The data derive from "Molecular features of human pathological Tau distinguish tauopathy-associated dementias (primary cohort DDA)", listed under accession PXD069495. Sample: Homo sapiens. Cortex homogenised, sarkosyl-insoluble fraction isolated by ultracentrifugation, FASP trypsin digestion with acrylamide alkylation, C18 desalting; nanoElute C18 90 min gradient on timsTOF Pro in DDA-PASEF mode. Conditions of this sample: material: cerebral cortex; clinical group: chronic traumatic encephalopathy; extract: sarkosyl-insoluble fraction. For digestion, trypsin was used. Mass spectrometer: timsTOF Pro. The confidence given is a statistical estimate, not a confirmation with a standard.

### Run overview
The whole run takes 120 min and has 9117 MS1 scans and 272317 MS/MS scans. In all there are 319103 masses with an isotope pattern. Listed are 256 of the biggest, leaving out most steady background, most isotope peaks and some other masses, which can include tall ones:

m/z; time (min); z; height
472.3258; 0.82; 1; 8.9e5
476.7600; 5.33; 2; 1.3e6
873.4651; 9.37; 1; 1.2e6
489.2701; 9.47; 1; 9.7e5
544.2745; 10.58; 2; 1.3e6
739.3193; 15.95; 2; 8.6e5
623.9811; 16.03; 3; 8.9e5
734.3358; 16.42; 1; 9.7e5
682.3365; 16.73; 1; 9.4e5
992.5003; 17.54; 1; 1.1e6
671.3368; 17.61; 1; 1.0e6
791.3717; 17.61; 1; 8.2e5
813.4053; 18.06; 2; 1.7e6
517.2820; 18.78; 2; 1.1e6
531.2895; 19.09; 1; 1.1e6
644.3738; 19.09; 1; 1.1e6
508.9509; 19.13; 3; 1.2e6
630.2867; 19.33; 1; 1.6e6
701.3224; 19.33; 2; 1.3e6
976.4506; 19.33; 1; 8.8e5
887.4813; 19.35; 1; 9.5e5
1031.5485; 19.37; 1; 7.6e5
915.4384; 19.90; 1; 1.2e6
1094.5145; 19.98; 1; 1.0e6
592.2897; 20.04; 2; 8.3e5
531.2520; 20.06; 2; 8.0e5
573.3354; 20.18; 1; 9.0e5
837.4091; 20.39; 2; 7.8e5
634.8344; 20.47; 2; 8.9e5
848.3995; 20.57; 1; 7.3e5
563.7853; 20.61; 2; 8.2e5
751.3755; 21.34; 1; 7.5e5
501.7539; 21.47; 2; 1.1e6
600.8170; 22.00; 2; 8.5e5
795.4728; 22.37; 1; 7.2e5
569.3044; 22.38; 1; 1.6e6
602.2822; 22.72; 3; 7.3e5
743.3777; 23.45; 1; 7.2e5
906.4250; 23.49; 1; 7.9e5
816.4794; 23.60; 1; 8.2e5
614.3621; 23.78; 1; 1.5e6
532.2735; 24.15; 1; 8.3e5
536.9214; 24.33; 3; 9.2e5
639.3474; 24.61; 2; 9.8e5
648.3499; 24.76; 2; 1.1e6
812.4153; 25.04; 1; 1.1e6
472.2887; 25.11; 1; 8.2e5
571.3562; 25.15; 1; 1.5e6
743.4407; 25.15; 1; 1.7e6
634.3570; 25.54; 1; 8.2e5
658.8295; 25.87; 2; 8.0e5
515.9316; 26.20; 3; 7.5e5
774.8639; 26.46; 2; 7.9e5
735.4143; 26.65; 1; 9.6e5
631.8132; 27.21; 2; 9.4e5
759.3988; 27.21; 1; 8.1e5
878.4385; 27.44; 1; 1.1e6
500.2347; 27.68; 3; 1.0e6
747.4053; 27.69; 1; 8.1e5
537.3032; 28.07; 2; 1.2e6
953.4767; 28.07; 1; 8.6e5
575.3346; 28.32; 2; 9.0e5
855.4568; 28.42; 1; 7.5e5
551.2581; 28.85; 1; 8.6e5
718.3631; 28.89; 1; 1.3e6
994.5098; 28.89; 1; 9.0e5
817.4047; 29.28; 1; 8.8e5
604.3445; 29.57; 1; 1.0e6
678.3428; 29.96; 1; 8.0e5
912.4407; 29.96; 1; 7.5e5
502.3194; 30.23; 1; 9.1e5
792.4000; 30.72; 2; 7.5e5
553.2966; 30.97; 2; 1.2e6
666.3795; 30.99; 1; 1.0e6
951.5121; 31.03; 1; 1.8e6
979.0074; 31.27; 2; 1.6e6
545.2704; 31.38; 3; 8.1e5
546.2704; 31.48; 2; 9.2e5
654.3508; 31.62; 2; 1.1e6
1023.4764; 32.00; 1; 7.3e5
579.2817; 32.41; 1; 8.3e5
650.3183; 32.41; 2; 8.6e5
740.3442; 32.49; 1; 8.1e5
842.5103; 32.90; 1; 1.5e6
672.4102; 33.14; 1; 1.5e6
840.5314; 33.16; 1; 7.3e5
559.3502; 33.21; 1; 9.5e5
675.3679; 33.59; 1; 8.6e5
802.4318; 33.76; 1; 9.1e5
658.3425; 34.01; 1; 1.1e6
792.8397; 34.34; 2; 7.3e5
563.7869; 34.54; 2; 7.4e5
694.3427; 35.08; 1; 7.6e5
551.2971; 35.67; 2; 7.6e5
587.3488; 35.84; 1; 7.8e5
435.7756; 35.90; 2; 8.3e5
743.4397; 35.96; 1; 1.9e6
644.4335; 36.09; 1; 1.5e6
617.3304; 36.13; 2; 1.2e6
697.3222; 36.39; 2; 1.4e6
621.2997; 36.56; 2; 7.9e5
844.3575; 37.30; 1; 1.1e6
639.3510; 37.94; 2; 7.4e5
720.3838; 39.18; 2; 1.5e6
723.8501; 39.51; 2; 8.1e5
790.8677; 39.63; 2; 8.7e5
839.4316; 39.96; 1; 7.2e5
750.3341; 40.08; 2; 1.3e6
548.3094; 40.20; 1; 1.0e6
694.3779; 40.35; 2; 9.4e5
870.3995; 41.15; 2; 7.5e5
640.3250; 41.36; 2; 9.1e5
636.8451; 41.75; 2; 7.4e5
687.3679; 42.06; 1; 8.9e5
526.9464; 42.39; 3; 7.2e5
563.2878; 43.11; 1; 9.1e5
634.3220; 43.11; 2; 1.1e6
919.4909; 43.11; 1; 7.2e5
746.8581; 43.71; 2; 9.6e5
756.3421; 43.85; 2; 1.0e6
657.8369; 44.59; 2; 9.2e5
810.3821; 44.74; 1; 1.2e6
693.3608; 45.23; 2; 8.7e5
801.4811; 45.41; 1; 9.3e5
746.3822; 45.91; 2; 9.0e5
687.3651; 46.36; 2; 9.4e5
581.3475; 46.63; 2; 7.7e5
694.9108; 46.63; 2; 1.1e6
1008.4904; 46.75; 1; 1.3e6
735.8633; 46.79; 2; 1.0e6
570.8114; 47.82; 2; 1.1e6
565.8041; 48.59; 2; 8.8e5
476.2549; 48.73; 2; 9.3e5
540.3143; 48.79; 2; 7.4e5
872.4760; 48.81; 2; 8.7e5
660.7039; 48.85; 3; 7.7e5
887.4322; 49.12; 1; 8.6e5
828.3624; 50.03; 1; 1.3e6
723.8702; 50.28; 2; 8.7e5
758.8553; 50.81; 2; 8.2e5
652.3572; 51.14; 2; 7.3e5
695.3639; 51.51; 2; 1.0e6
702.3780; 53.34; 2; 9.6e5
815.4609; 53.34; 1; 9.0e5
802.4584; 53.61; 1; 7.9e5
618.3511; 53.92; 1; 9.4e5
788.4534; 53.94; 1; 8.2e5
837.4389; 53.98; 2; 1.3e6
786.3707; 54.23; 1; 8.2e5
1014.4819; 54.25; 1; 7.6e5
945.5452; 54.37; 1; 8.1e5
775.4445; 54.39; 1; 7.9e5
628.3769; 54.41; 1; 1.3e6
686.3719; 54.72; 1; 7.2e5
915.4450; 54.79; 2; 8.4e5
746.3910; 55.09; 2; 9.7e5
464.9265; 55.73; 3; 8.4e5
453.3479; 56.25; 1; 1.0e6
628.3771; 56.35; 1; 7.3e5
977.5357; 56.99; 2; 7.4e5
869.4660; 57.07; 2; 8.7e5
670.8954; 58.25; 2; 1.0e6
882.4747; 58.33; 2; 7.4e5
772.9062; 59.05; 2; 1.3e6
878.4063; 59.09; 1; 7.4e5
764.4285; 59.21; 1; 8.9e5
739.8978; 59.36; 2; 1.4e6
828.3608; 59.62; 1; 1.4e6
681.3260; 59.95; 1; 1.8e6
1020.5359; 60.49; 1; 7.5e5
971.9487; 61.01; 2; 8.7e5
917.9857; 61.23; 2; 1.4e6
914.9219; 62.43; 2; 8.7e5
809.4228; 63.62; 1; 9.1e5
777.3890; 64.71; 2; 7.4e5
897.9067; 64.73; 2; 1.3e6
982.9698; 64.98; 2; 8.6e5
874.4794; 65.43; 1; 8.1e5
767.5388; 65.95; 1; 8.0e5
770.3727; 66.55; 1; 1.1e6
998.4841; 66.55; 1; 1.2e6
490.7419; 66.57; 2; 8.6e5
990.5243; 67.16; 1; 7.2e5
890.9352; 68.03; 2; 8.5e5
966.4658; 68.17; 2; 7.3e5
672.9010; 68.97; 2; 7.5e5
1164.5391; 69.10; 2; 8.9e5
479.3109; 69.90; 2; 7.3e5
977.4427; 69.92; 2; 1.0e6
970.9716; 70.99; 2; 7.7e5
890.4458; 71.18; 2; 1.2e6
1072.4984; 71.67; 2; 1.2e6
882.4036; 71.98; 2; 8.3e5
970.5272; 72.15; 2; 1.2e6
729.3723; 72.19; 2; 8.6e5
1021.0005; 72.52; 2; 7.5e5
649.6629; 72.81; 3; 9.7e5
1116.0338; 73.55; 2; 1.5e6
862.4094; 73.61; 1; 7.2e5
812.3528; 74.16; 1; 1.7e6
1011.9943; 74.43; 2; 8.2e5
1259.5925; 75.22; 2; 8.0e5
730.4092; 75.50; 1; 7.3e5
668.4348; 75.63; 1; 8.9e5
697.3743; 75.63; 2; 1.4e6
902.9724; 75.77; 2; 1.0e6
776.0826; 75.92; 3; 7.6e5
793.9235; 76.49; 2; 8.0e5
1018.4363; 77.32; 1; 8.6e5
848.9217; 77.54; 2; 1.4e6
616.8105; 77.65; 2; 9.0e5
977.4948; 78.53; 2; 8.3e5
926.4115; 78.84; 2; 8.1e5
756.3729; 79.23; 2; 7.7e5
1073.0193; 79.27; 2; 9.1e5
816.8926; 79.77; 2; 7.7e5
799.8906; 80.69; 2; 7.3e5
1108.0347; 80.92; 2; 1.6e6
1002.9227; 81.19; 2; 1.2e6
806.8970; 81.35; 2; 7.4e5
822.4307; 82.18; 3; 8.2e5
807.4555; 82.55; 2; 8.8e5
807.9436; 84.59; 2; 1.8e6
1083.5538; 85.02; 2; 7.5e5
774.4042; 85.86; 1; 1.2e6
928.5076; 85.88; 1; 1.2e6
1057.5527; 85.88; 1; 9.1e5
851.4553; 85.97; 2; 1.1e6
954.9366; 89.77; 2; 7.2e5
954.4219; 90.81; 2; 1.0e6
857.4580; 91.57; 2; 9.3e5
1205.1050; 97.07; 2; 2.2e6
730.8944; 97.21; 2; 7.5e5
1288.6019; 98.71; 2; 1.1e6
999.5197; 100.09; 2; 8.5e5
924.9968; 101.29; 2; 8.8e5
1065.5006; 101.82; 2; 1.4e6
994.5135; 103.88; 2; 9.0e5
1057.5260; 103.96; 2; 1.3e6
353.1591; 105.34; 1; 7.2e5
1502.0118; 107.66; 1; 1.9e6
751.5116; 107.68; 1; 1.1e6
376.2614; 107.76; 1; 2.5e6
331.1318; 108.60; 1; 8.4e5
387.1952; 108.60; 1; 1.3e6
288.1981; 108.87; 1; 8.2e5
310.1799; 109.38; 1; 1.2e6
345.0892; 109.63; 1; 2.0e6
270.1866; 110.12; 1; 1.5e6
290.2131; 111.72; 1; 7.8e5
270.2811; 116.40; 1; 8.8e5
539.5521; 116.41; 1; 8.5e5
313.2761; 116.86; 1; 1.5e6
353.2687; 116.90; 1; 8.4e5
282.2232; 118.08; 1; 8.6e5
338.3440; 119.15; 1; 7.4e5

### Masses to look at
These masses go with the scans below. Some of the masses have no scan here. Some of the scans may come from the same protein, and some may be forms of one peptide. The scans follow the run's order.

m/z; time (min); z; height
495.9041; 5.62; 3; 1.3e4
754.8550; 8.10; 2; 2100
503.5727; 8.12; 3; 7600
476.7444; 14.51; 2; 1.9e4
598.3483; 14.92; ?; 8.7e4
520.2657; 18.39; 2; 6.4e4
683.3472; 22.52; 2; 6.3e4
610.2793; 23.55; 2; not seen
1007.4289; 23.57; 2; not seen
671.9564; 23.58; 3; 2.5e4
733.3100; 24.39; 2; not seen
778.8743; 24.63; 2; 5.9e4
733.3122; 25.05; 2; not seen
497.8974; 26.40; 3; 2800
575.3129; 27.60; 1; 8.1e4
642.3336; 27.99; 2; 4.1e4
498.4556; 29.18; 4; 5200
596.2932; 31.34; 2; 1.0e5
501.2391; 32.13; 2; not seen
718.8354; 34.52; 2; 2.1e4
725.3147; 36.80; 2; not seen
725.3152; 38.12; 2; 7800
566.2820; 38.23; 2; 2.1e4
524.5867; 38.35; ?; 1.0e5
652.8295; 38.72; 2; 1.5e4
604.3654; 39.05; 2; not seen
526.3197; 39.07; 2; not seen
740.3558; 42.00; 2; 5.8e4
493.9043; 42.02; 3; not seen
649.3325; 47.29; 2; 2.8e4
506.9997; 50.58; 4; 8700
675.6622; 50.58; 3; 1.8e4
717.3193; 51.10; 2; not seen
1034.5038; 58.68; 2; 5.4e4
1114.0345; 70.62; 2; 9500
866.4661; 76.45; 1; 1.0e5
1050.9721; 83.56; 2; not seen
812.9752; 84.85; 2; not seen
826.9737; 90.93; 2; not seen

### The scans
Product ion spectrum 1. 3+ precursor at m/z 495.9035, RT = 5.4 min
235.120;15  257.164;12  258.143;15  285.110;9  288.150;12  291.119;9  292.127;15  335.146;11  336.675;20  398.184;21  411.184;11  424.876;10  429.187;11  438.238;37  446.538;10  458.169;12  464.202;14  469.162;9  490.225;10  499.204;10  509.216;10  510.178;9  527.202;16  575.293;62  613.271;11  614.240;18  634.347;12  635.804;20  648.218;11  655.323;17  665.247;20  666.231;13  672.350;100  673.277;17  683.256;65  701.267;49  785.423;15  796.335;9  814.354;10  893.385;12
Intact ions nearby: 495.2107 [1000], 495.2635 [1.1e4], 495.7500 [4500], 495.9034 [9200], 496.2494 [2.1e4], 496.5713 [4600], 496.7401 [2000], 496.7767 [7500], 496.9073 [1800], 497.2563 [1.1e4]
Identified fragments:
235.120	internal PH
258.143	y2-NH3
288.150	y4 2+
292.127	internal YQ
335.146	b3-H2O
336.675	y5 2+
398.184	internal PHY
429.187	internal HYQ
438.238	y3
490.225	p-NH3 3+
499.204	a4
510.178	b4-NH3
527.202	b4
575.293	y4
614.240	b5
635.804	y10 2+
655.323	y5-NH3
672.350	y5
683.256	b6-H2O
701.267	b6
785.423	y6
796.335	b7-H2O
814.354	b7
893.385	b8-H2O
Putative peptide: NTHC[Propionamide]SSLPHYQK - 99%

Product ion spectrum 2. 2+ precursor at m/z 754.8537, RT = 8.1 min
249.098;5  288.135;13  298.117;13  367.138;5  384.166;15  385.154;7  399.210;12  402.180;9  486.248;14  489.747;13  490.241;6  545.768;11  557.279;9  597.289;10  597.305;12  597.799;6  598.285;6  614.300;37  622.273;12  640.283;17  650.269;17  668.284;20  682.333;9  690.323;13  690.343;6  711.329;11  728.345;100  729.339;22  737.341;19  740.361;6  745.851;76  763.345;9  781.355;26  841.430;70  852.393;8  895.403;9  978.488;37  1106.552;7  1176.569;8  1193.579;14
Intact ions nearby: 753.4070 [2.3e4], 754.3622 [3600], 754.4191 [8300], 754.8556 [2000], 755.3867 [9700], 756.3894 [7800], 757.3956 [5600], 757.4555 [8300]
Identified fragments:
288.135	a2
298.117	b2-H2O
384.166	internal WSQ-H2O
385.154	b3-H2O
399.210	y3
402.180	internal WSQ
486.248	y4
489.747	y9 2+
557.279	y5
597.289	y11 2+
614.300	y6
640.283	a5
650.269	b5-H2O
668.284	b5
690.323	y12 2+
711.329	y7-NH3
728.345	y7
745.851	p-H2O 2+
763.345	b6-H2O
781.355	b6
841.430	y8
895.403	b7
978.488	y9
1106.552	y10
1176.569	y11-NH3
1193.579	y11
Putative peptide: EWSQHINGASHSR - 99%

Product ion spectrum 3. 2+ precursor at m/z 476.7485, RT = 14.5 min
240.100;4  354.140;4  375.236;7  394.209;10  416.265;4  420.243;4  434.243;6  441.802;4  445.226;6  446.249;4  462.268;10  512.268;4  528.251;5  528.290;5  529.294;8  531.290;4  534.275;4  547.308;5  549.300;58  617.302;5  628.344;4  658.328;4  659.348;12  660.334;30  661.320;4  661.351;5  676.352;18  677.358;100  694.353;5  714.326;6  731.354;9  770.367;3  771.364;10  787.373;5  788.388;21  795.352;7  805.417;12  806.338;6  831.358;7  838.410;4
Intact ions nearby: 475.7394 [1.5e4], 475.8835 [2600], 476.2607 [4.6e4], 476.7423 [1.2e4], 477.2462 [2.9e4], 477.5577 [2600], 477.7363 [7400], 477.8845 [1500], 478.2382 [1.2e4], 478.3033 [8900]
Identified fragments:
375.236	y3
394.209	y7-H2O 2+
462.268	y4
531.290	y5-H2O
549.300	y5
659.348	y6-H2O
660.334	y6-NH3
677.358	y6
788.388	y7-NH3
805.417	y7
Putative peptide: FQQSSLSR - 99%

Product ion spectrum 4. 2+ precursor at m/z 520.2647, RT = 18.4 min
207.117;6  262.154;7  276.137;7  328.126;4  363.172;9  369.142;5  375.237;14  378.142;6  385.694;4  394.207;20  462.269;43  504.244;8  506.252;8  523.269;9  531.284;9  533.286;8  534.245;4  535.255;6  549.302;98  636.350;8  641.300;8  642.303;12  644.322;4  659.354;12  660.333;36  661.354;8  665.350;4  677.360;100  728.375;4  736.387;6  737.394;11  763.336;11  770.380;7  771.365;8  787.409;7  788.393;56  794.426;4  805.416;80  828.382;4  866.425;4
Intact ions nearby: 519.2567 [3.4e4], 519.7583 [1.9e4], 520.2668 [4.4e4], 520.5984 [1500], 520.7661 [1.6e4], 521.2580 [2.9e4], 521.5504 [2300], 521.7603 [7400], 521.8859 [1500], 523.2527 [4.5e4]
Compared with scan 3, this peptide measures about 87.03 Da heavier. Shared peaks include that scan's y3, y4, y5, y6 and y7.
Identified fragments:
207.117	a2
262.154	y2
276.137	internal FQ
363.172	b3
375.237	y3
394.207	y7-H2O 2+
462.269	y4
531.284	y5-H2O
549.302	y5
659.354	y6-H2O
660.333	y6-NH3
677.360	y6
787.409	y7-H2O
788.393	y7-NH3
805.416	y7
Putative peptide: SFQQSSLSR - 99%

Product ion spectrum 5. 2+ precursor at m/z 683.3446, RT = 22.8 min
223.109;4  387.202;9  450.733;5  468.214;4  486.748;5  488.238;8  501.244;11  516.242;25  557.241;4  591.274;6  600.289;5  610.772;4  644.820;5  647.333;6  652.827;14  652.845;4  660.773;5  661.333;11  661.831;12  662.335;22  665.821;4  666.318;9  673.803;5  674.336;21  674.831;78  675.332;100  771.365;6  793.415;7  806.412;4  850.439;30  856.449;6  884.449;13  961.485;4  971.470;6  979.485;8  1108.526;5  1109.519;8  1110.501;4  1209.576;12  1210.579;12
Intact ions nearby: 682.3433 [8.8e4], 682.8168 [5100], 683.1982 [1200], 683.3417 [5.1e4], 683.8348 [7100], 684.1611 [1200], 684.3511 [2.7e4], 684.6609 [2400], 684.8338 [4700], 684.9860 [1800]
Identified fragments:
387.202	b3
516.242	b4
674.336	p-H2O 2+
674.831	p-NH3 2+
675.332	p-NH3 2+ M+1
771.365	b7
793.415	y7
850.439	y8
856.449	a8
884.449	b8
979.485	y9
1108.526	y10
1209.576	y11
1210.579	y11 M+1
Putative peptide: RTEEGPTLSYGR - 99%

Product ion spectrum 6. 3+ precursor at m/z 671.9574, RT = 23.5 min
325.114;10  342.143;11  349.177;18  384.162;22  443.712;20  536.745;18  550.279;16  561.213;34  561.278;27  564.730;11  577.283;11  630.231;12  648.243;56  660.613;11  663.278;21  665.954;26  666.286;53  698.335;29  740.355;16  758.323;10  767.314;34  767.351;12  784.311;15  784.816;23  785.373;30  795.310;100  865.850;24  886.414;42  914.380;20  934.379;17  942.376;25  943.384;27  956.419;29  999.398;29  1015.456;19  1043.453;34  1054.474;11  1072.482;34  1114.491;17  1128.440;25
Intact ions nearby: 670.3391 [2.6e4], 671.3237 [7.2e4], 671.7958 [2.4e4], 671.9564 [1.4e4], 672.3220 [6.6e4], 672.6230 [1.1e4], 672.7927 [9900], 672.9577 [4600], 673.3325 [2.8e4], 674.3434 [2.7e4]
Identified fragments:
443.712	y7 2+
536.745	y9 2+
561.213	b4
561.278	y4
564.730	b9 2+
630.231	b5-H2O
648.243	b5
665.954	p-H2O 3+
666.286	p-NH3 3+
698.335	y5
767.314	a6
767.351	y6-H2O
784.311	b13 2+
784.816	b13 2+ M+1
785.373	y6
795.310	b6
865.850	b14 2+
886.414	y7
914.380	a7
934.379	b15 2+
942.376	b7
943.384	b7 M+1
999.398	b8
1015.456	y8
1054.474	y9-H2O
1072.482	y9
1128.440	b9
Putative peptide: C[Propionamide]RDDSFFGETSHNYHK - 99%
Likely interfering peptide: NNASTDYDLSDK (2+), giving y5 577.283, y8 956.419, y9 1043.453, y10 1114.491

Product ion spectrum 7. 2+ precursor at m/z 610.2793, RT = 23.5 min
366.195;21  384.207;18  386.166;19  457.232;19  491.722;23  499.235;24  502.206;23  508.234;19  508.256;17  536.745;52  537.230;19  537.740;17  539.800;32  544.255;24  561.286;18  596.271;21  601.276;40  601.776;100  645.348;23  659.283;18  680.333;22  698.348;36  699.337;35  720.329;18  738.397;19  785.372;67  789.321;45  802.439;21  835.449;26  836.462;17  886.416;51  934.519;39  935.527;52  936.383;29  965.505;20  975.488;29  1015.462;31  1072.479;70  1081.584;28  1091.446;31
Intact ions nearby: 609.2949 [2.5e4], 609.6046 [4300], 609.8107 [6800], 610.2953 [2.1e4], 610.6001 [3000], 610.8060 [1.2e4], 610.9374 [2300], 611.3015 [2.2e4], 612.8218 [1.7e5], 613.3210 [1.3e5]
Relative to scan 6, the neutral mass is about 794.31 Da lighter. The peaks in common include scan 6's y4, y5, y6, y7, y8, y9 and y9 2+. Moved by the same mass, divided by the ion's charge: scan 6's b15 2+ to 537.230 (b9 2+ here).
Identified fragments:
499.235	y8-H2O 2+
502.206	internal SHNY
508.234	y8 2+
536.745	y9 2+
537.230	b9 2+
544.255	y4-NH3
561.286	y4
601.276	p-H2O 2+
601.776	p-NH3 2+
659.283	b6
698.348	y5
785.372	y6
886.416	y7
936.383	b8
1015.462	y8
1072.479	y9
Putative peptide: FGETSHNYHK - 99%

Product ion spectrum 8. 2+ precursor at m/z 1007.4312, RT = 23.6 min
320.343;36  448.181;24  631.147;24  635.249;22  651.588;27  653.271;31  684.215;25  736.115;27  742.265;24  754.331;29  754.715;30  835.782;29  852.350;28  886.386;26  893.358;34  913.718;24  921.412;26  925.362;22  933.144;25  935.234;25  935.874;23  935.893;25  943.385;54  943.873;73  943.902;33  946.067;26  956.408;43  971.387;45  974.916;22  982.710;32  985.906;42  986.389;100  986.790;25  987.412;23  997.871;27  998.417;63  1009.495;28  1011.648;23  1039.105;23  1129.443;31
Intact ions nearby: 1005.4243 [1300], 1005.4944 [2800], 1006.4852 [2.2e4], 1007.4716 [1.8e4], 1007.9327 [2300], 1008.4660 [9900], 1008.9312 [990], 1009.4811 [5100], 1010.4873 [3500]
Identified fragments:
925.362	b7-NH3
998.417	p-H2O 2+
Putative peptide: C[Propionamide]RDDSFFGETSHNYHK - 60%

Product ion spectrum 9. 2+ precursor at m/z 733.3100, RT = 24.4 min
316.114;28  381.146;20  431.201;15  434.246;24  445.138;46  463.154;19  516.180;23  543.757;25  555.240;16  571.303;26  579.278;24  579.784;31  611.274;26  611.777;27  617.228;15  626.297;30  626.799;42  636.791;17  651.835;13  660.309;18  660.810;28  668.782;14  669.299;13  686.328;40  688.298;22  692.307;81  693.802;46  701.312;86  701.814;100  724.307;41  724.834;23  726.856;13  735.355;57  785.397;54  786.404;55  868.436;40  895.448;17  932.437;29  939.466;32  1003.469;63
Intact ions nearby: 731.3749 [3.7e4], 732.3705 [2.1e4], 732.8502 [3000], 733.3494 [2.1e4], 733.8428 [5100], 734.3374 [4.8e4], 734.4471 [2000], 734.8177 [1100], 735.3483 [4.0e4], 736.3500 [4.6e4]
Identified fragments:
316.114	b3
434.246	y3
445.138	b4-H2O
463.154	b4
516.180	b5-H2O
571.303	y4
579.278	y10-CH4SO 2+
579.784	y10-CH4SO 2+ M+1
611.274	y10 2+
611.777	y10 2+ M+1
617.228	b6-CH4SO
636.791	y11-CH4SO 2+
668.782	y11 2+
669.299	y5-NH3
686.328	y5
701.312	p-CH4SO 2+
701.814	p-CH4SO 2+ M+1
724.307	p-H2O 2+
785.397	y6
868.436	y7-CH4SO
932.437	y7
939.466	y8-CH4SO
1003.469	y8
Putative peptide: EDAM[Oxidation]AM[Oxidation]VDHC[Propionamide]LK - 99%

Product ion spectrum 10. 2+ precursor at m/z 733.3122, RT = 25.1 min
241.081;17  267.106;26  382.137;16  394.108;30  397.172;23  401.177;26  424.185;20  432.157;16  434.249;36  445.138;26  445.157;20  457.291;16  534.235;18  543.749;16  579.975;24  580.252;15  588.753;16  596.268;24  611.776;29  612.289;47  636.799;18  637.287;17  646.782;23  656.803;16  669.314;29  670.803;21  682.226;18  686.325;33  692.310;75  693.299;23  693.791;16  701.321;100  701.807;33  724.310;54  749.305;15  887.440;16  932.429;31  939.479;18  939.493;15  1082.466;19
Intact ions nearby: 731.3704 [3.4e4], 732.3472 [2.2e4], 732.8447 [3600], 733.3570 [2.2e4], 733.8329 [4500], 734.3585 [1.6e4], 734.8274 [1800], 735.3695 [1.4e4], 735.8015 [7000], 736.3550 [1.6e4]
The same precursor as scan 9. Shared peaks include scan 9's y3, y5 and y7.
Identified fragments:
434.249	y3
445.138	b4-H2O
669.314	y5-NH3
686.325	y5
724.310	p-H2O 2+
932.429	y7
Putative peptide: EDAM[Oxidation]AM[Oxidation]VDHC[Propionamide]LK - 90%

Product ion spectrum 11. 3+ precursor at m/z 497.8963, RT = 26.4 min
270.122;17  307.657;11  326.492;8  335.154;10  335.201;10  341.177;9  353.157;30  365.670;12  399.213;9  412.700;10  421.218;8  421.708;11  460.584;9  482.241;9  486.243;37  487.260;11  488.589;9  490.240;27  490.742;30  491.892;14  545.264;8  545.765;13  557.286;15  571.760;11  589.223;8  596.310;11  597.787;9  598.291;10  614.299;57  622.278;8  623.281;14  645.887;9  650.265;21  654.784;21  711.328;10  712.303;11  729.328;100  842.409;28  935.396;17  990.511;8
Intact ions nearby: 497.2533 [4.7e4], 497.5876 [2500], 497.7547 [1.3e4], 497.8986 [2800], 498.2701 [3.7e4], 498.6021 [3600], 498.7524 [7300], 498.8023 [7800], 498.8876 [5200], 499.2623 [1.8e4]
Compared with scan 2, the neutral mass is about 17.03 Da lighter. Recurring here: that scan's y3, y4, y5 and y6. Shifted by that mass: scan 2's y7 to 711.328.
Identified fragments:
307.657	y6 2+
353.157	internal SQH
399.213	y3
412.700	y8 2+
486.243	y4
491.892	p-H2O 3+
545.264	y10 2+
557.286	y5
614.299	y6
650.265	b5-H2O
711.328	y7
935.396	b8
Putative peptide: EWSQHIN[Ammonia-loss]GASHSR - 65%; alternatively EWSQ[Ammonia-loss]HINGASHSR - 5%
Same sequence; the site is what is uncertain.

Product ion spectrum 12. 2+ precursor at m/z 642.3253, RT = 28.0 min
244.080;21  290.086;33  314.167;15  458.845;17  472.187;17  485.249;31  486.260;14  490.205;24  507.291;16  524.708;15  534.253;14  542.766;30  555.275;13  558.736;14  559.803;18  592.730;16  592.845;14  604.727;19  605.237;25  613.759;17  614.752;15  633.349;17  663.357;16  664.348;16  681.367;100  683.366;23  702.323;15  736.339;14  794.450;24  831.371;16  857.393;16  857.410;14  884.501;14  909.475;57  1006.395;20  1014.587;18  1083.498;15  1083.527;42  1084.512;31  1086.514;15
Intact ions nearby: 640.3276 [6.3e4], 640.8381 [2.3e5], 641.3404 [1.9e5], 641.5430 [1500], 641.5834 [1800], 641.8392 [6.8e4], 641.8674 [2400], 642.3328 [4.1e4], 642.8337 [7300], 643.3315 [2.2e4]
Identified fragments:
472.187	b4-H2O
485.249	y4
490.205	b4
663.357	y6-H2O
664.348	y6-NH3
681.367	y6
794.450	y7
909.475	y8
1083.527	y9
Putative peptide: SIC[Propionamide]DLPVHSNK - 99%

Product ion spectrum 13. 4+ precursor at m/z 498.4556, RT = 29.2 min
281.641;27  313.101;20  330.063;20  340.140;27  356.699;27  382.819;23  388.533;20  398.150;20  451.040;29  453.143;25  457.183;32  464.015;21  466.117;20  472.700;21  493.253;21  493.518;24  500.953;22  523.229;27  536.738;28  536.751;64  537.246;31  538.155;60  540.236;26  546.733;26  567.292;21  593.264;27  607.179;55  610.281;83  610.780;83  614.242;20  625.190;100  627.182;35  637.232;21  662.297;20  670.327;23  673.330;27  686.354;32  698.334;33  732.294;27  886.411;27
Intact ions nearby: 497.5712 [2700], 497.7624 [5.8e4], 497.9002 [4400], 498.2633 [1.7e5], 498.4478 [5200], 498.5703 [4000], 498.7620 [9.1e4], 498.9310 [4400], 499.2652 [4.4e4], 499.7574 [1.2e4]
Identified fragments:
313.101	b5 2+
536.738	y9 2+
538.155	b4
607.179	b5-H2O
610.281	y10 2+
610.780	y10 2+ M+1
625.190	b5
698.334	y5
886.411	y7
Putative peptide: C[Trioxidation]RDDSFFGETSHNYHK - 35%

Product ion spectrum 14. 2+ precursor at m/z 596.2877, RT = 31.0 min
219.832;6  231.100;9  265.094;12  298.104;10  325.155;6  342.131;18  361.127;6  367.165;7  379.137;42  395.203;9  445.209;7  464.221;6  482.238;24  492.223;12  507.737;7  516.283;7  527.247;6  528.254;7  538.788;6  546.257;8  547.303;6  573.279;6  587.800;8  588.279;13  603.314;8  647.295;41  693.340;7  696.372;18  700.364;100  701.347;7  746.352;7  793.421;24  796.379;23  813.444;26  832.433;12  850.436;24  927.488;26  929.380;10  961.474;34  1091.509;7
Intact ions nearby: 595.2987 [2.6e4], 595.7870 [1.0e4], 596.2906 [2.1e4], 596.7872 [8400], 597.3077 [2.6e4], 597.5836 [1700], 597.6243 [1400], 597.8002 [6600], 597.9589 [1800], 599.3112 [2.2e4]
Compared with scan 5, the neutral mass is about 174.11 Da lighter. The peaks in common include that scan's y7 and y8. Moved by the same mass: scan 5's b4 to 342.131 (b3 here).
Identified fragments:
231.100	b2
298.104	internal EE[Dehydrated]G
342.131	b3
367.165	internal E[Dehydrated]GPT
395.203	y3
464.221	y4-H2O
482.238	y4
696.372	y6
793.421	y7
832.433	y8-H2O
850.436	y8
961.474	y9
Putative peptide: TEE[Dehydrated]GPTLSYGR - 85%

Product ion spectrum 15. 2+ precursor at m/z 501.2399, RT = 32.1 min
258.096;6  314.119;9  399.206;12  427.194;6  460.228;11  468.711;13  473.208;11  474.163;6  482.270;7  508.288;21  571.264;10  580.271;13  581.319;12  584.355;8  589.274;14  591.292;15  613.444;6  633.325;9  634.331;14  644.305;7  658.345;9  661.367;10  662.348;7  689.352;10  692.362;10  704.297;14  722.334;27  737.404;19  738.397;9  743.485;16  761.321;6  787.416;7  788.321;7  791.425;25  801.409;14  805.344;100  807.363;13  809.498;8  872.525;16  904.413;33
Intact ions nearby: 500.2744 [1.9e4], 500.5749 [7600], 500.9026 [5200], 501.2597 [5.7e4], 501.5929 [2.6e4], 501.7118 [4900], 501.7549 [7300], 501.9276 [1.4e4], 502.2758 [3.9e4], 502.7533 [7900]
Identified fragments:
460.228	y4
571.264	y5-H2O
589.274	y5
704.297	y6
788.321	y7-NH3
805.344	y7
904.413	y8
Putative peptide: PVTDENGNR - 99%

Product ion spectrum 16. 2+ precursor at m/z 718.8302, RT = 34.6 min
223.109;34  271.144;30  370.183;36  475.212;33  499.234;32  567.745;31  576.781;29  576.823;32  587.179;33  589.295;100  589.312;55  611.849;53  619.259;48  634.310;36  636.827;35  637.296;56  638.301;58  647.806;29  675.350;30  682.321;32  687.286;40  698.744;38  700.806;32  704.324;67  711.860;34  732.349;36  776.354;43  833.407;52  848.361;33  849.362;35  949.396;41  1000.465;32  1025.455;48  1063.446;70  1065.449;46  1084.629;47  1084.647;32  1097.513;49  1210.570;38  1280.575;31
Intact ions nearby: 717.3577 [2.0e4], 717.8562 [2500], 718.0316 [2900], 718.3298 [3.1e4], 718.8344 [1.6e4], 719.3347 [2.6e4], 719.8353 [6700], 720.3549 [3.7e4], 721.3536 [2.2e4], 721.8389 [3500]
Identified fragments:
475.212	y8 2+
499.234	internal PLNC[Propionamide]
589.295	y5
637.296	y11 2+
687.286	y6-NH3
704.324	y6
848.361	b7
849.362	b7 M+1
949.396	y8
1063.446	y9
Putative peptide: YPLNC[Propionamide]ADPTSER - 90%

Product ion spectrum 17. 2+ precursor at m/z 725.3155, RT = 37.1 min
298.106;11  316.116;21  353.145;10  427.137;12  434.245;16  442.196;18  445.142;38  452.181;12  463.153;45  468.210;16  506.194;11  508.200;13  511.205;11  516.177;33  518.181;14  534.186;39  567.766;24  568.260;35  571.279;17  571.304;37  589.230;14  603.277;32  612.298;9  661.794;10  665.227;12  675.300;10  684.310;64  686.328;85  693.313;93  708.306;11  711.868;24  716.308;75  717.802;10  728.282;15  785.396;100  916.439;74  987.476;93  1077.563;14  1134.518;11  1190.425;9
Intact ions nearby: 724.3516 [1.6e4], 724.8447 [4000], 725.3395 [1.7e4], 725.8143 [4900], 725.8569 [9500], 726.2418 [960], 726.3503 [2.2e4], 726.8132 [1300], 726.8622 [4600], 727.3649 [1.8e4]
Compared with scan 9, this peptide measures about 15.99 Da lighter. Recurring here: scan 9's b3, b4, y3, y4, y5 and y6. Shifted by that mass, divided by the ion's charge: scan 9's y7 to 916.439, y8 to 987.476, y10 2+ to 603.277.
Identified fragments:
298.106	b3-H2O
316.116	b3
427.137	internal DHC[Propionamide]
434.245	y3
445.142	b4-H2O
463.153	b4
506.194	a5
516.177	b5-H2O
534.186	b5
567.766	y9 2+
571.279	y10-CH4SO 2+
571.304	y4
603.277	y10 2+
665.227	b6
686.328	y5
693.313	p-CH4SO 2+
716.308	p-H2O 2+
785.396	y6
916.439	y7
987.476	y8
1134.518	y9
1190.425	b10
Putative peptide: EDAM[Oxidation]AMVDHC[Propionamide]LK - 99%

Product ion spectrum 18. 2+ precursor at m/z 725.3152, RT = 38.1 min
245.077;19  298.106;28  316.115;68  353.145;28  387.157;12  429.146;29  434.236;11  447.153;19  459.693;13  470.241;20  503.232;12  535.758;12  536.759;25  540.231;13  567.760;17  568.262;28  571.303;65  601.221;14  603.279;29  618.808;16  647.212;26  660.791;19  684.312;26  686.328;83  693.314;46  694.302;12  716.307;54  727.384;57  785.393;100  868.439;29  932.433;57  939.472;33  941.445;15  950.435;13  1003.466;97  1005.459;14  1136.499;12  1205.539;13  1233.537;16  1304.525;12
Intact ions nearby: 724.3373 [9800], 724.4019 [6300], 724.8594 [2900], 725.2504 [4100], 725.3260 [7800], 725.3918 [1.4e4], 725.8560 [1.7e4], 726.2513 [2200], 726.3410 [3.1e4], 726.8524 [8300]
Same precursor as scan 17. A modification may sit on another residue here, which would move the fragments between the two sites. Shared peaks include that scan's b3, y3, y4, y5, y6, y9 2+ and y10 2+.
Identified fragments:
245.077	b2
298.106	b3-H2O
316.115	b3
429.146	b4-H2O
434.236	y3
447.153	b4
535.758	y9-CH4SO 2+
567.760	y9 2+
571.303	y4
603.279	y10 2+
647.212	b6-H2O
660.791	y11 2+
686.328	y5
693.314	p-CH4SO 2+
716.307	p-H2O 2+
785.393	y6
868.439	y7-CH4SO
932.433	y7
939.472	y8-CH4SO
1003.466	y8
1205.539	y10
Putative peptide: EDAMAM[Oxidation]VDHC[Propionamide]LK - 99%

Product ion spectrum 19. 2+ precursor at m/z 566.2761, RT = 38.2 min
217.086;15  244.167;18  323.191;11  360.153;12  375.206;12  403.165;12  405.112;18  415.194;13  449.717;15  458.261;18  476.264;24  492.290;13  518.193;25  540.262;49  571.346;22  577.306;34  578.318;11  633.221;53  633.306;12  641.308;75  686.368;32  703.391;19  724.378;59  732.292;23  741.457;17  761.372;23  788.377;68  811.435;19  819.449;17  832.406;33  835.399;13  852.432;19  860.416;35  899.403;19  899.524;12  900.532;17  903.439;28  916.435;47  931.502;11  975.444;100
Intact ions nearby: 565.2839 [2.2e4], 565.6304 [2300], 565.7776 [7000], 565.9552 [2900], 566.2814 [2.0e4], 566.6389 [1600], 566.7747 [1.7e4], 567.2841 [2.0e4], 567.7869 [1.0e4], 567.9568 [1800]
Identified fragments:
244.167	y2
403.165	internal C[Propionamide]DI
458.261	y4
518.193	internal DC[Propionamide]DI
571.346	y5
686.368	y6
860.416	y7
975.444	y8
Putative peptide: GVDC[Propionamide]DIDVPK - 99%

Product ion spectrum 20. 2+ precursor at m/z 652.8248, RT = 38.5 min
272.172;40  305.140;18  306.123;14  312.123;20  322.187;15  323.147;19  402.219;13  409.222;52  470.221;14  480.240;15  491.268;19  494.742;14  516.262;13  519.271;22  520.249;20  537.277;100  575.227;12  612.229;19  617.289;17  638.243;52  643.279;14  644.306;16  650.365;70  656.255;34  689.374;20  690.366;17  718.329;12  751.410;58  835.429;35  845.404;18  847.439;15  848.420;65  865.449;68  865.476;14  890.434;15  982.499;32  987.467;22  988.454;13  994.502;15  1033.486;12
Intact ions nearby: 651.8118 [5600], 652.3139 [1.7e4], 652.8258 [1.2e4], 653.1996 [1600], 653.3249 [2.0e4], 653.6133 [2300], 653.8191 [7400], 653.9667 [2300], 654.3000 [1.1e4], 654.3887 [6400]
Identified fragments:
272.172	y2
305.140	b3-H2O
306.123	b3-NH3
323.147	b3
470.221	b4
617.289	b5
644.306	p-NH3 2+
718.329	b6
835.429	y7
982.499	y8
1033.486	b9
Putative peptide: ANHFFTVTDPR - 99%

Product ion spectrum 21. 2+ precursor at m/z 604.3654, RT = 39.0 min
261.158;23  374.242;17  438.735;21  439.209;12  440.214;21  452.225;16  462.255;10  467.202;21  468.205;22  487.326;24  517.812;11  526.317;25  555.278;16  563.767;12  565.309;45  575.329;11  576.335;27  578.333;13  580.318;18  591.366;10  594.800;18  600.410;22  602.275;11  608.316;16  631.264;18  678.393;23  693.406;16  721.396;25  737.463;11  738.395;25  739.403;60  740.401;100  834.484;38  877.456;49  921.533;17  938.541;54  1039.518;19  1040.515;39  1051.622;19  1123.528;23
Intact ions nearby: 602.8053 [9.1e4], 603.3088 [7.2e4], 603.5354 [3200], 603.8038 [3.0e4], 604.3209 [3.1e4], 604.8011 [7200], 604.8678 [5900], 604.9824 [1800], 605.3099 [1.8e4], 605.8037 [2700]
Identified fragments:
261.158	y2
374.242	y3
452.225	internal ISNH
487.326	y4
517.812	y9-NH3 2+
526.317	y9 2+
580.318	a6
600.410	y5
608.316	b6
693.406	a7
721.396	b7
737.463	y6
834.484	b8
921.533	y8-NH3
938.541	y8
1051.622	y9
Putative peptide: GVISNHLILNK - 99%

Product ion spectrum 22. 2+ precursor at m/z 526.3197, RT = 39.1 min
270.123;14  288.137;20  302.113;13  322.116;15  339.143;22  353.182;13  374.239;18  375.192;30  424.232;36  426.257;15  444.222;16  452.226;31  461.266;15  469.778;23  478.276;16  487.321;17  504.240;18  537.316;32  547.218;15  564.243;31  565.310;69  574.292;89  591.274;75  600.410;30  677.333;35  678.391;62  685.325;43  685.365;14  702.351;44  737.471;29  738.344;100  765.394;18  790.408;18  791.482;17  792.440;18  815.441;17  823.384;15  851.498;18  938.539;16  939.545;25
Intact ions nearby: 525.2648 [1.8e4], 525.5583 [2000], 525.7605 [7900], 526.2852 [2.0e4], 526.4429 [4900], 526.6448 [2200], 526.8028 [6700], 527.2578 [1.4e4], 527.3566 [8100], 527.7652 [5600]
Against scan 21, this peptide measures about 156.09 Da lighter. The peaks in common include scan 21's y3, y4, y5, y6 and y8. Moved by the same mass: that scan's b6 to 452.226 (b4 here), b7 to 565.310 (b5 here), b8 to 678.391 (b6 here).
Identified fragments:
339.143	internal SNH
374.239	y3
424.232	a4
426.257	y7 2+
452.226	b4
461.266	y8-NH3 2+
469.778	y8 2+
478.276	internal NHLI
487.321	y4
537.316	a5
565.310	b5
600.410	y5
678.391	b6
737.471	y6
791.482	b7
851.498	y7
938.539	y8
Putative peptide: ISNHLILNK - 99%

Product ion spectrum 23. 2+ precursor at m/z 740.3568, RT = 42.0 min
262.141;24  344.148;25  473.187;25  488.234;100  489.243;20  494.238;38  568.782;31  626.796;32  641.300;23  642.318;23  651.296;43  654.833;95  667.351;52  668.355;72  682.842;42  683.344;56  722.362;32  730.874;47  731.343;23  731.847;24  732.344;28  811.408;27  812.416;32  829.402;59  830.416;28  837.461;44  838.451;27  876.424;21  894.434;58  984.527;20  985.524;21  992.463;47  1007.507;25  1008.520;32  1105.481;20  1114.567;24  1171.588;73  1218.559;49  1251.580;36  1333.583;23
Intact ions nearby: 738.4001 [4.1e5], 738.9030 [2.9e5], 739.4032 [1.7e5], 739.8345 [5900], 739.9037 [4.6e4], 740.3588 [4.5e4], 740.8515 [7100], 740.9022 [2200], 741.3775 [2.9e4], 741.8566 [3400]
Identified fragments:
262.141	y2
344.148	b3
473.187	b4
488.234	y4
568.782	y9 2+
651.296	y5
682.842	y11 2+
683.344	y11 2+ M+1
731.343	p-H2O 2+
731.847	p-NH3 2+
732.344	p-NH3 2+ M+1
829.402	b7
876.424	y7-H2O
894.434	y7
992.463	b8
1007.507	y8
1218.559	b10
1251.580	y10
1333.583	b11
Putative peptide: DLDELSRYPEDK - 99%

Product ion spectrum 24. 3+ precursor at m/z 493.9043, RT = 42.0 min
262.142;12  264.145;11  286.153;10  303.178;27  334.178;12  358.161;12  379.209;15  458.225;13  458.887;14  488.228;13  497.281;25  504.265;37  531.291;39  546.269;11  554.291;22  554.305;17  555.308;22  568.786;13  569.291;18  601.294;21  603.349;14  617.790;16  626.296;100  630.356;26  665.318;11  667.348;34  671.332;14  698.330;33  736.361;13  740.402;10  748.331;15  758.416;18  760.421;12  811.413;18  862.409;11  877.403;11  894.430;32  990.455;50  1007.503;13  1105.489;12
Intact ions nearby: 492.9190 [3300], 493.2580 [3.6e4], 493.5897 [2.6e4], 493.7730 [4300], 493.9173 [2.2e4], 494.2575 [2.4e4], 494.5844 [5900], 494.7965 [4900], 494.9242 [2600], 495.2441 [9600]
The same neutral mass as scan 23, in a different charge state and at about the same time. Recurring here: scan 23's y2, y4, y7, y8 and y9 2+.
Identified fragments:
262.142	y2
358.161	internal LDE
488.228	y4
504.265	y8 2+
546.269	internal RYPE
568.786	y9 2+
569.291	y9 2+ M+1
617.790	y10-NH3 2+
626.296	y10 2+
877.403	y7-NH3
894.430	y7
1007.503	y8
Putative peptide: DLDELSRYPEDK - 99%

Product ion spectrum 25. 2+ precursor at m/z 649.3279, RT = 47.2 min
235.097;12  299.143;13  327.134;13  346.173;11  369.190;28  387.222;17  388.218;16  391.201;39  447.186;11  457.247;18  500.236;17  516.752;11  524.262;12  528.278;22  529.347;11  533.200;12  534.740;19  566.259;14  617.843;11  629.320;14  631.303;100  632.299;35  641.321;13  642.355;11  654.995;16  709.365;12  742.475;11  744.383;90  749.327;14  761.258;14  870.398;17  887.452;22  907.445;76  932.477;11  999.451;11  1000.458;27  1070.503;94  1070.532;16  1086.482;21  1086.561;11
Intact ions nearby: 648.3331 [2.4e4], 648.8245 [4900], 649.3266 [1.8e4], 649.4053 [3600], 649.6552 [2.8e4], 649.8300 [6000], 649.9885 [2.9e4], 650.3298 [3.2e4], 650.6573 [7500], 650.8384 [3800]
Identified fragments:
327.134	internal YY
369.190	y3-NH3
391.201	b3
457.247	y4
631.303	y5
744.383	y6
907.445	y7
1070.503	y8
Putative peptide: NIYYLC[Propionamide]APNR - 99%

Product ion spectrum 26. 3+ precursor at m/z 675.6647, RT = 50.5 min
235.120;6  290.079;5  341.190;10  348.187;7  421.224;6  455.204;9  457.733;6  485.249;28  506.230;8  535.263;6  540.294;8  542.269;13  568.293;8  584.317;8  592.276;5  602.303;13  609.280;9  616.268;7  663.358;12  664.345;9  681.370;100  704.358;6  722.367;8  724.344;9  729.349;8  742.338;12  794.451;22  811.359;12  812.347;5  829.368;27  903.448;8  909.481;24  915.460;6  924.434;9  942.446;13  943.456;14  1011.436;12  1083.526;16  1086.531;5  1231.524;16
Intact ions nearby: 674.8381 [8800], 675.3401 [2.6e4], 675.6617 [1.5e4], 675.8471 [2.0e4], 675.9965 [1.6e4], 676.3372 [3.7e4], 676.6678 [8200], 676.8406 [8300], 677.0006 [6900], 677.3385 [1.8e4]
Against scan 12, the neutral mass is about 741.34 Da heavier. The peaks in common include scan 12's y4, y6, y7, y8 and y9. Moved by the same mass: scan 12's b4 to 1231.524 (b10 here).
Identified fragments:
235.120	internal PH
290.079	internal C[Propionamide]D
341.190	y6 2+
348.187	y3
455.204	b4
485.249	y4
535.263	internal PVHSN
540.294	a5
542.269	y9 2+
568.293	b5
584.317	y5
602.303	y15 3+
609.280	internal PHLC[Propionamide]S
616.268	b10 2+
663.358	y6-H2O
664.345	y6-NH3
681.370	y6
722.367	internal PHLC[Propionamide]SI
729.349	y12 2+
742.338	b6
794.451	y7
811.359	b7-H2O
829.368	b7
909.481	y8
924.434	b8-H2O
942.446	b8
943.456	b8 M+1
1083.526	y9
1231.524	b10
Putative peptide: GYPHLC[Propionamide]SIC[Propionamide]DLPVHSNK - 99%

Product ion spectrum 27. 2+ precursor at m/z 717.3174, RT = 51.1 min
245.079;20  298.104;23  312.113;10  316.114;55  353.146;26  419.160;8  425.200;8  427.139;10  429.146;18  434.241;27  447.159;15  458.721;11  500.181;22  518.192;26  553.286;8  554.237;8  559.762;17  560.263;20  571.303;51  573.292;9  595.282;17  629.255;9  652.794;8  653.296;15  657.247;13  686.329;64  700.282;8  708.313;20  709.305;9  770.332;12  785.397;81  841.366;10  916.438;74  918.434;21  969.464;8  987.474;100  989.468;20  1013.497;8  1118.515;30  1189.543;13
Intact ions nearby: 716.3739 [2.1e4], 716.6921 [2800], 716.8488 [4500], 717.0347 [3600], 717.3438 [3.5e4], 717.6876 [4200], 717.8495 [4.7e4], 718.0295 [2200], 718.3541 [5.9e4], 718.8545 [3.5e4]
Compared with scan 18, this peptide measures about 16.00 Da lighter. Shared peaks include that scan's b2, b3, b4, y3, y4, y5 and y6. Shifted by that mass, divided by the ion's charge: scan 18's y7 to 916.438, y8 to 987.474, y9 2+ to 559.762, y10 to 1189.543, y10 2+ to 595.282.
Identified fragments:
245.079	b2
298.104	b3-H2O
312.113	internal HC[Propionamide]
316.114	b3
419.160	a4
427.139	internal DHC[Propionamide]
429.146	b4-H2O
434.241	y3
447.159	b4
458.721	y7 2+
500.181	b5-H2O
518.192	b5
559.762	y9 2+
560.263	y9 2+ M+1
571.303	y4
595.282	y10 2+
652.794	y11 2+
686.329	y5
708.313	p-H2O 2+
785.397	y6
916.438	y7
969.464	y8-H2O
987.474	y8
1118.515	y9
1189.543	y10
Putative peptide: EDAMAMVDHC[Propionamide]LK - 99%

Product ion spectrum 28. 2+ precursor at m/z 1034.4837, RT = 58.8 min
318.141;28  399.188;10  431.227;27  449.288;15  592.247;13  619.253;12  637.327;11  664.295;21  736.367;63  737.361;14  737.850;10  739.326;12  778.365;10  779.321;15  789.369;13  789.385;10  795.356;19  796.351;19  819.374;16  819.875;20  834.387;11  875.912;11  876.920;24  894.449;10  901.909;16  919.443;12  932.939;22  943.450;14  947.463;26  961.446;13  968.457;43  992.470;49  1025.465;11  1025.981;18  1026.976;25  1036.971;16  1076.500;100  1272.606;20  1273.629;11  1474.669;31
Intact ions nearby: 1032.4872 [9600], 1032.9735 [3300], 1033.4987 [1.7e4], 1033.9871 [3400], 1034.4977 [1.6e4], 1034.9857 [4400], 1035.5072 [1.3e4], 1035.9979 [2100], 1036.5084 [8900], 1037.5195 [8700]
Identified fragments:
318.141	y3
399.188	internal PVSD
431.227	y4
449.288	b4
736.367	b7
737.850	b14 2+
779.321	y7-NH3
796.351	y7
819.374	b15 2+
819.875	b15 2+ M+1
875.912	b16 2+
932.939	b17 2+
947.463	b9
968.457	b18 2+
992.470	y9
1025.465	p-H2O 2+
1025.981	p-NH3 2+
1076.500	b10
1272.606	b12
1474.669	b14
Putative peptide: VVLHDGDPNEPVSDYINAN - 99%

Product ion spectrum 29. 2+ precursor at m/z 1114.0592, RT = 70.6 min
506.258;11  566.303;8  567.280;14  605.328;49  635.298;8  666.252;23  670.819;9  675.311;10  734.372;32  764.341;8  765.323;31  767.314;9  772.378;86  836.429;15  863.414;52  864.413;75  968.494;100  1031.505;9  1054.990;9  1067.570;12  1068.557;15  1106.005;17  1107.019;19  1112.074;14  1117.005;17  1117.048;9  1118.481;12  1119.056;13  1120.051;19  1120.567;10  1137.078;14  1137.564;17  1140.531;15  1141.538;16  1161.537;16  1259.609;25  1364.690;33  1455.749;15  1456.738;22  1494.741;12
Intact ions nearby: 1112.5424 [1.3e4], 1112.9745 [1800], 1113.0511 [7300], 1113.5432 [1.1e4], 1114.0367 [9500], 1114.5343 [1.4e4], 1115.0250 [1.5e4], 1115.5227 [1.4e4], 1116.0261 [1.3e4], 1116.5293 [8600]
Identified fragments:
506.258	b5
605.328	b6
675.311	y5
734.372	b7
772.378	y6
863.414	b8
968.494	y8
1031.505	b10
1067.570	y9
1259.609	b12
1364.690	y12
1455.749	b14
Putative peptide: IYTGAVEEPAEVPVPEQGWR - 90%

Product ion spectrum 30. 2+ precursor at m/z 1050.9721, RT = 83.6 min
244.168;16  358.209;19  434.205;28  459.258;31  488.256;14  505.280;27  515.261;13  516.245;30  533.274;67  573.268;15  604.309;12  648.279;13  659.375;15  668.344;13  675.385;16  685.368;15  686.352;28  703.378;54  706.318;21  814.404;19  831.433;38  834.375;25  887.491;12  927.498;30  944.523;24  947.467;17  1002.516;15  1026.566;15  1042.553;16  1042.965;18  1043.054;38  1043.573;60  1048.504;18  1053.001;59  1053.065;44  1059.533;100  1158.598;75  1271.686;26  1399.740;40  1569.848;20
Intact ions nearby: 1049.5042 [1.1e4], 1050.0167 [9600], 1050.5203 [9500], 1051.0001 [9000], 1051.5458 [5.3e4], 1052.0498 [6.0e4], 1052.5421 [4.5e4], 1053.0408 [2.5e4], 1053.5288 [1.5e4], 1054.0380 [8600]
Identified fragments:
516.245	y8-NH3 2+
648.279	b5
706.318	y5
834.375	y6
947.467	y7
1048.504	y8
Putative peptide: QGFWEEFETLQQQEC[Propionamide]K - 90%
Likely interfering peptide: FTANVGIQIVGDDLTVTNPK (2+), giving y2 244.168, y3 358.209, b4 434.205, y4 459.258, b5 533.274, y6 659.375, b7 703.378, b8 831.433, b9 944.523, y10 1059.533, y11 1158.598, y12 1271.686, y13 1399.740, y15 1569.848

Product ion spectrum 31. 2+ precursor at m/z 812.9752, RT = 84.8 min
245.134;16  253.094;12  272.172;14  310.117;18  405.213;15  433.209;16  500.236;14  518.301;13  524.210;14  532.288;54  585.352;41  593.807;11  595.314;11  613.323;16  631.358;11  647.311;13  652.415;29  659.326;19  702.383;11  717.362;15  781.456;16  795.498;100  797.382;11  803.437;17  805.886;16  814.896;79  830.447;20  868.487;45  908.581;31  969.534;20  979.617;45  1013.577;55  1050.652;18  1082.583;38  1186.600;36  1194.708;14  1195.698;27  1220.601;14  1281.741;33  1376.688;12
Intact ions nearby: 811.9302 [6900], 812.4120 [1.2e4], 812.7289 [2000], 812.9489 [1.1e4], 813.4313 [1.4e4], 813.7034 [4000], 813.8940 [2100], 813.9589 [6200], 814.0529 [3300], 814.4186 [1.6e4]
Identified fragments:
245.134	b2
585.352	y5
717.362	b8
795.498	y7
830.447	b9
908.581	y8
979.617	y9
1050.652	y10
1194.708	y12
1281.741	y13
Putative peptide: LMVSGSAALPLPVLEK - 99%

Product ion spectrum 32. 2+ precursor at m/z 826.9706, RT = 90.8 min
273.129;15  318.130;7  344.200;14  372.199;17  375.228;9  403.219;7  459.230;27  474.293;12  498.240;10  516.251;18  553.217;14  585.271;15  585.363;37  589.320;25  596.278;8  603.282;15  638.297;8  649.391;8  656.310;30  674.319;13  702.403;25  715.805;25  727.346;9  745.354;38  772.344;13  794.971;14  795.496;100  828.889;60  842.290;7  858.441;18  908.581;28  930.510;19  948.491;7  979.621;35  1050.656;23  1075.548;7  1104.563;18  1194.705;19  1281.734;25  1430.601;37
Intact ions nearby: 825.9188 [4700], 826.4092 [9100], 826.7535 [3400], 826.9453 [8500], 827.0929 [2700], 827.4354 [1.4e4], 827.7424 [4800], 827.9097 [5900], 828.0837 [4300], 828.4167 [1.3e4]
Relative to scan 31, this peptide measures about 27.99 Da heavier. The peaks in common include scan 31's y5, y7, y8, y9, y10, y12 and y13. Moved by the same mass: that scan's b2 to 273.129, b8 to 745.354, b9 to 858.441.
Identified fragments:
273.129	b2
344.200	a3
372.199	b3
459.230	b4
498.240	b5-H2O
516.251	b5
585.271	b6-H2O
585.363	y5
603.282	b6
649.391	internal PLPVLE
656.310	b7-H2O
674.319	b7
727.346	b8-H2O
745.354	b8
795.496	y7
858.441	b9
908.581	y8
979.621	y9
1050.656	y10
1194.705	y12
1281.734	y13
Putative peptide: [Formyl]-LMVSGSAALPLPVLEK - 85%

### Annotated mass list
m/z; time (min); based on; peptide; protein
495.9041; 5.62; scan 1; NTHC[Propionamide]SSLPHYQK; MATR3
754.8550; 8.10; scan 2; EWSQHINGASHSR; MATR3
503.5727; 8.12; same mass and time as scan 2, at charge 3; EWSQHINGASHSR; MATR3
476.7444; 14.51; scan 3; FQQSSLSR; MATR3
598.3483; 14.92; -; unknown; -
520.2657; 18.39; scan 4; SFQQSSLSR; MATR3
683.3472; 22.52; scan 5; RTEEGPTLSYGR; MATR3
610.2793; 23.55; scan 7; FGETSHNYHK; MATR3
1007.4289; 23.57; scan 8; C[Propionamide]RDDSFFGETSHNYHK (uncertain); MATR3, if the peptide is right
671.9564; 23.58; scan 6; C[Propionamide]RDDSFFGETSHNYHK; MATR3
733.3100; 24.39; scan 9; EDAM[Oxidation]AM[Oxidation]VDHC[Propionamide]LK; MATR3
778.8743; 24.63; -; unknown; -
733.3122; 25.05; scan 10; EDAM[Oxidation]AM[Oxidation]VDHC[Propionamide]LK; MATR3
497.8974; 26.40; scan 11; EWSQHIN[Ammonia-loss]GASHSR (uncertain); MATR3, if the peptide is right
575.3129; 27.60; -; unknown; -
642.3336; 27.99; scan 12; SIC[Propionamide]DLPVHSNK; MATR3
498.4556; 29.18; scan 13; C[Trioxidation]RDDSFFGETSHNYHK (only a guess); MATR3, if the peptide is right
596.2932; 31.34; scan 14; TEE[Dehydrated]GPTLSYGR; MATR3
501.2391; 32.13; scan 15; PVTDENGNR; SFXN1
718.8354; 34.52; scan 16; YPLNC[Propionamide]ADPTSER; PTPN11
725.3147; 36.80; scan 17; EDAM[Oxidation]AMVDHC[Propionamide]LK; MATR3
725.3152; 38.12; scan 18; EDAMAM[Oxidation]VDHC[Propionamide]LK; MATR3
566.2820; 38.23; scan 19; GVDC[Propionamide]DIDVPK; PTPN11
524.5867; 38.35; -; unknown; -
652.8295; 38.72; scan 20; ANHFFTVTDPR; SFXN1
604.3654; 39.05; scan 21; GVISNHLILNK; MATR3
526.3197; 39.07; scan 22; ISNHLILNK; MATR3
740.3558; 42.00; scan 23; DLDELSRYPEDK; MATR3
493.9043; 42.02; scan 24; DLDELSRYPEDK; MATR3
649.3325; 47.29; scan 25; NIYYLC[Propionamide]APNR; TRAP1
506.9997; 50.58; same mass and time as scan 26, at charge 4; GYPHLC[Propionamide]SIC[Propionamide]DLPVHSNK; MATR3
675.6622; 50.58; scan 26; GYPHLC[Propionamide]SIC[Propionamide]DLPVHSNK; MATR3
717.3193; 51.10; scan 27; EDAMAMVDHC[Propionamide]LK; MATR3
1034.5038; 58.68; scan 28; VVLHDGDPNEPVSDYINAN; PTPN11
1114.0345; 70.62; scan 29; IYTGAVEEPAEVPVPEQGWR; ACSF3
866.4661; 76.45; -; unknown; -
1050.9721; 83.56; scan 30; QGFWEEFETLQQQEC[Propionamide]K; PTPN11
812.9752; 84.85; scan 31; LMVSGSAALPLPVLEK; ACSF3
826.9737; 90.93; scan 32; [Formyl]-LMVSGSAALPLPVLEK; ACSF3

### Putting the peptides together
- Scans 1, 2, 3, 4, 5, 6, 7, 9, 10, 12, 14, 17, 18, 21, 22, 23, 24, 26 and 27: 14 peptides of Matrin-3 (MATR3, P43243). These scans cover residues 4-12, 121-132, 149-160, 230-245, 288-317, 423-433, 543-554 and 818-829 of its 847 residues. Scans 8, 11 and 13 may belong here too.
- Scans 15 and 20: 2 peptides of Sideroflexin-1 (SFXN1, Q9H9B4). These scans cover residues 25-35 and 206-214 of its 322 residues.
- Scans 16, 19, 28 and 30: 4 peptides of Tyrosine-protein phosphatase non-receptor type 11 (PTPN11, Q06124). These scans cover residues 100-111, 245-260, 290-308 and 483-492 of its 593 residues.
- Scans 29, 31 and 32: 2 peptides of Malonate--CoA ligase ACSF3, mitochondrial (ACSF3, Q4G176). These scans cover residues 174-193 and 327-342 of its 576 residues.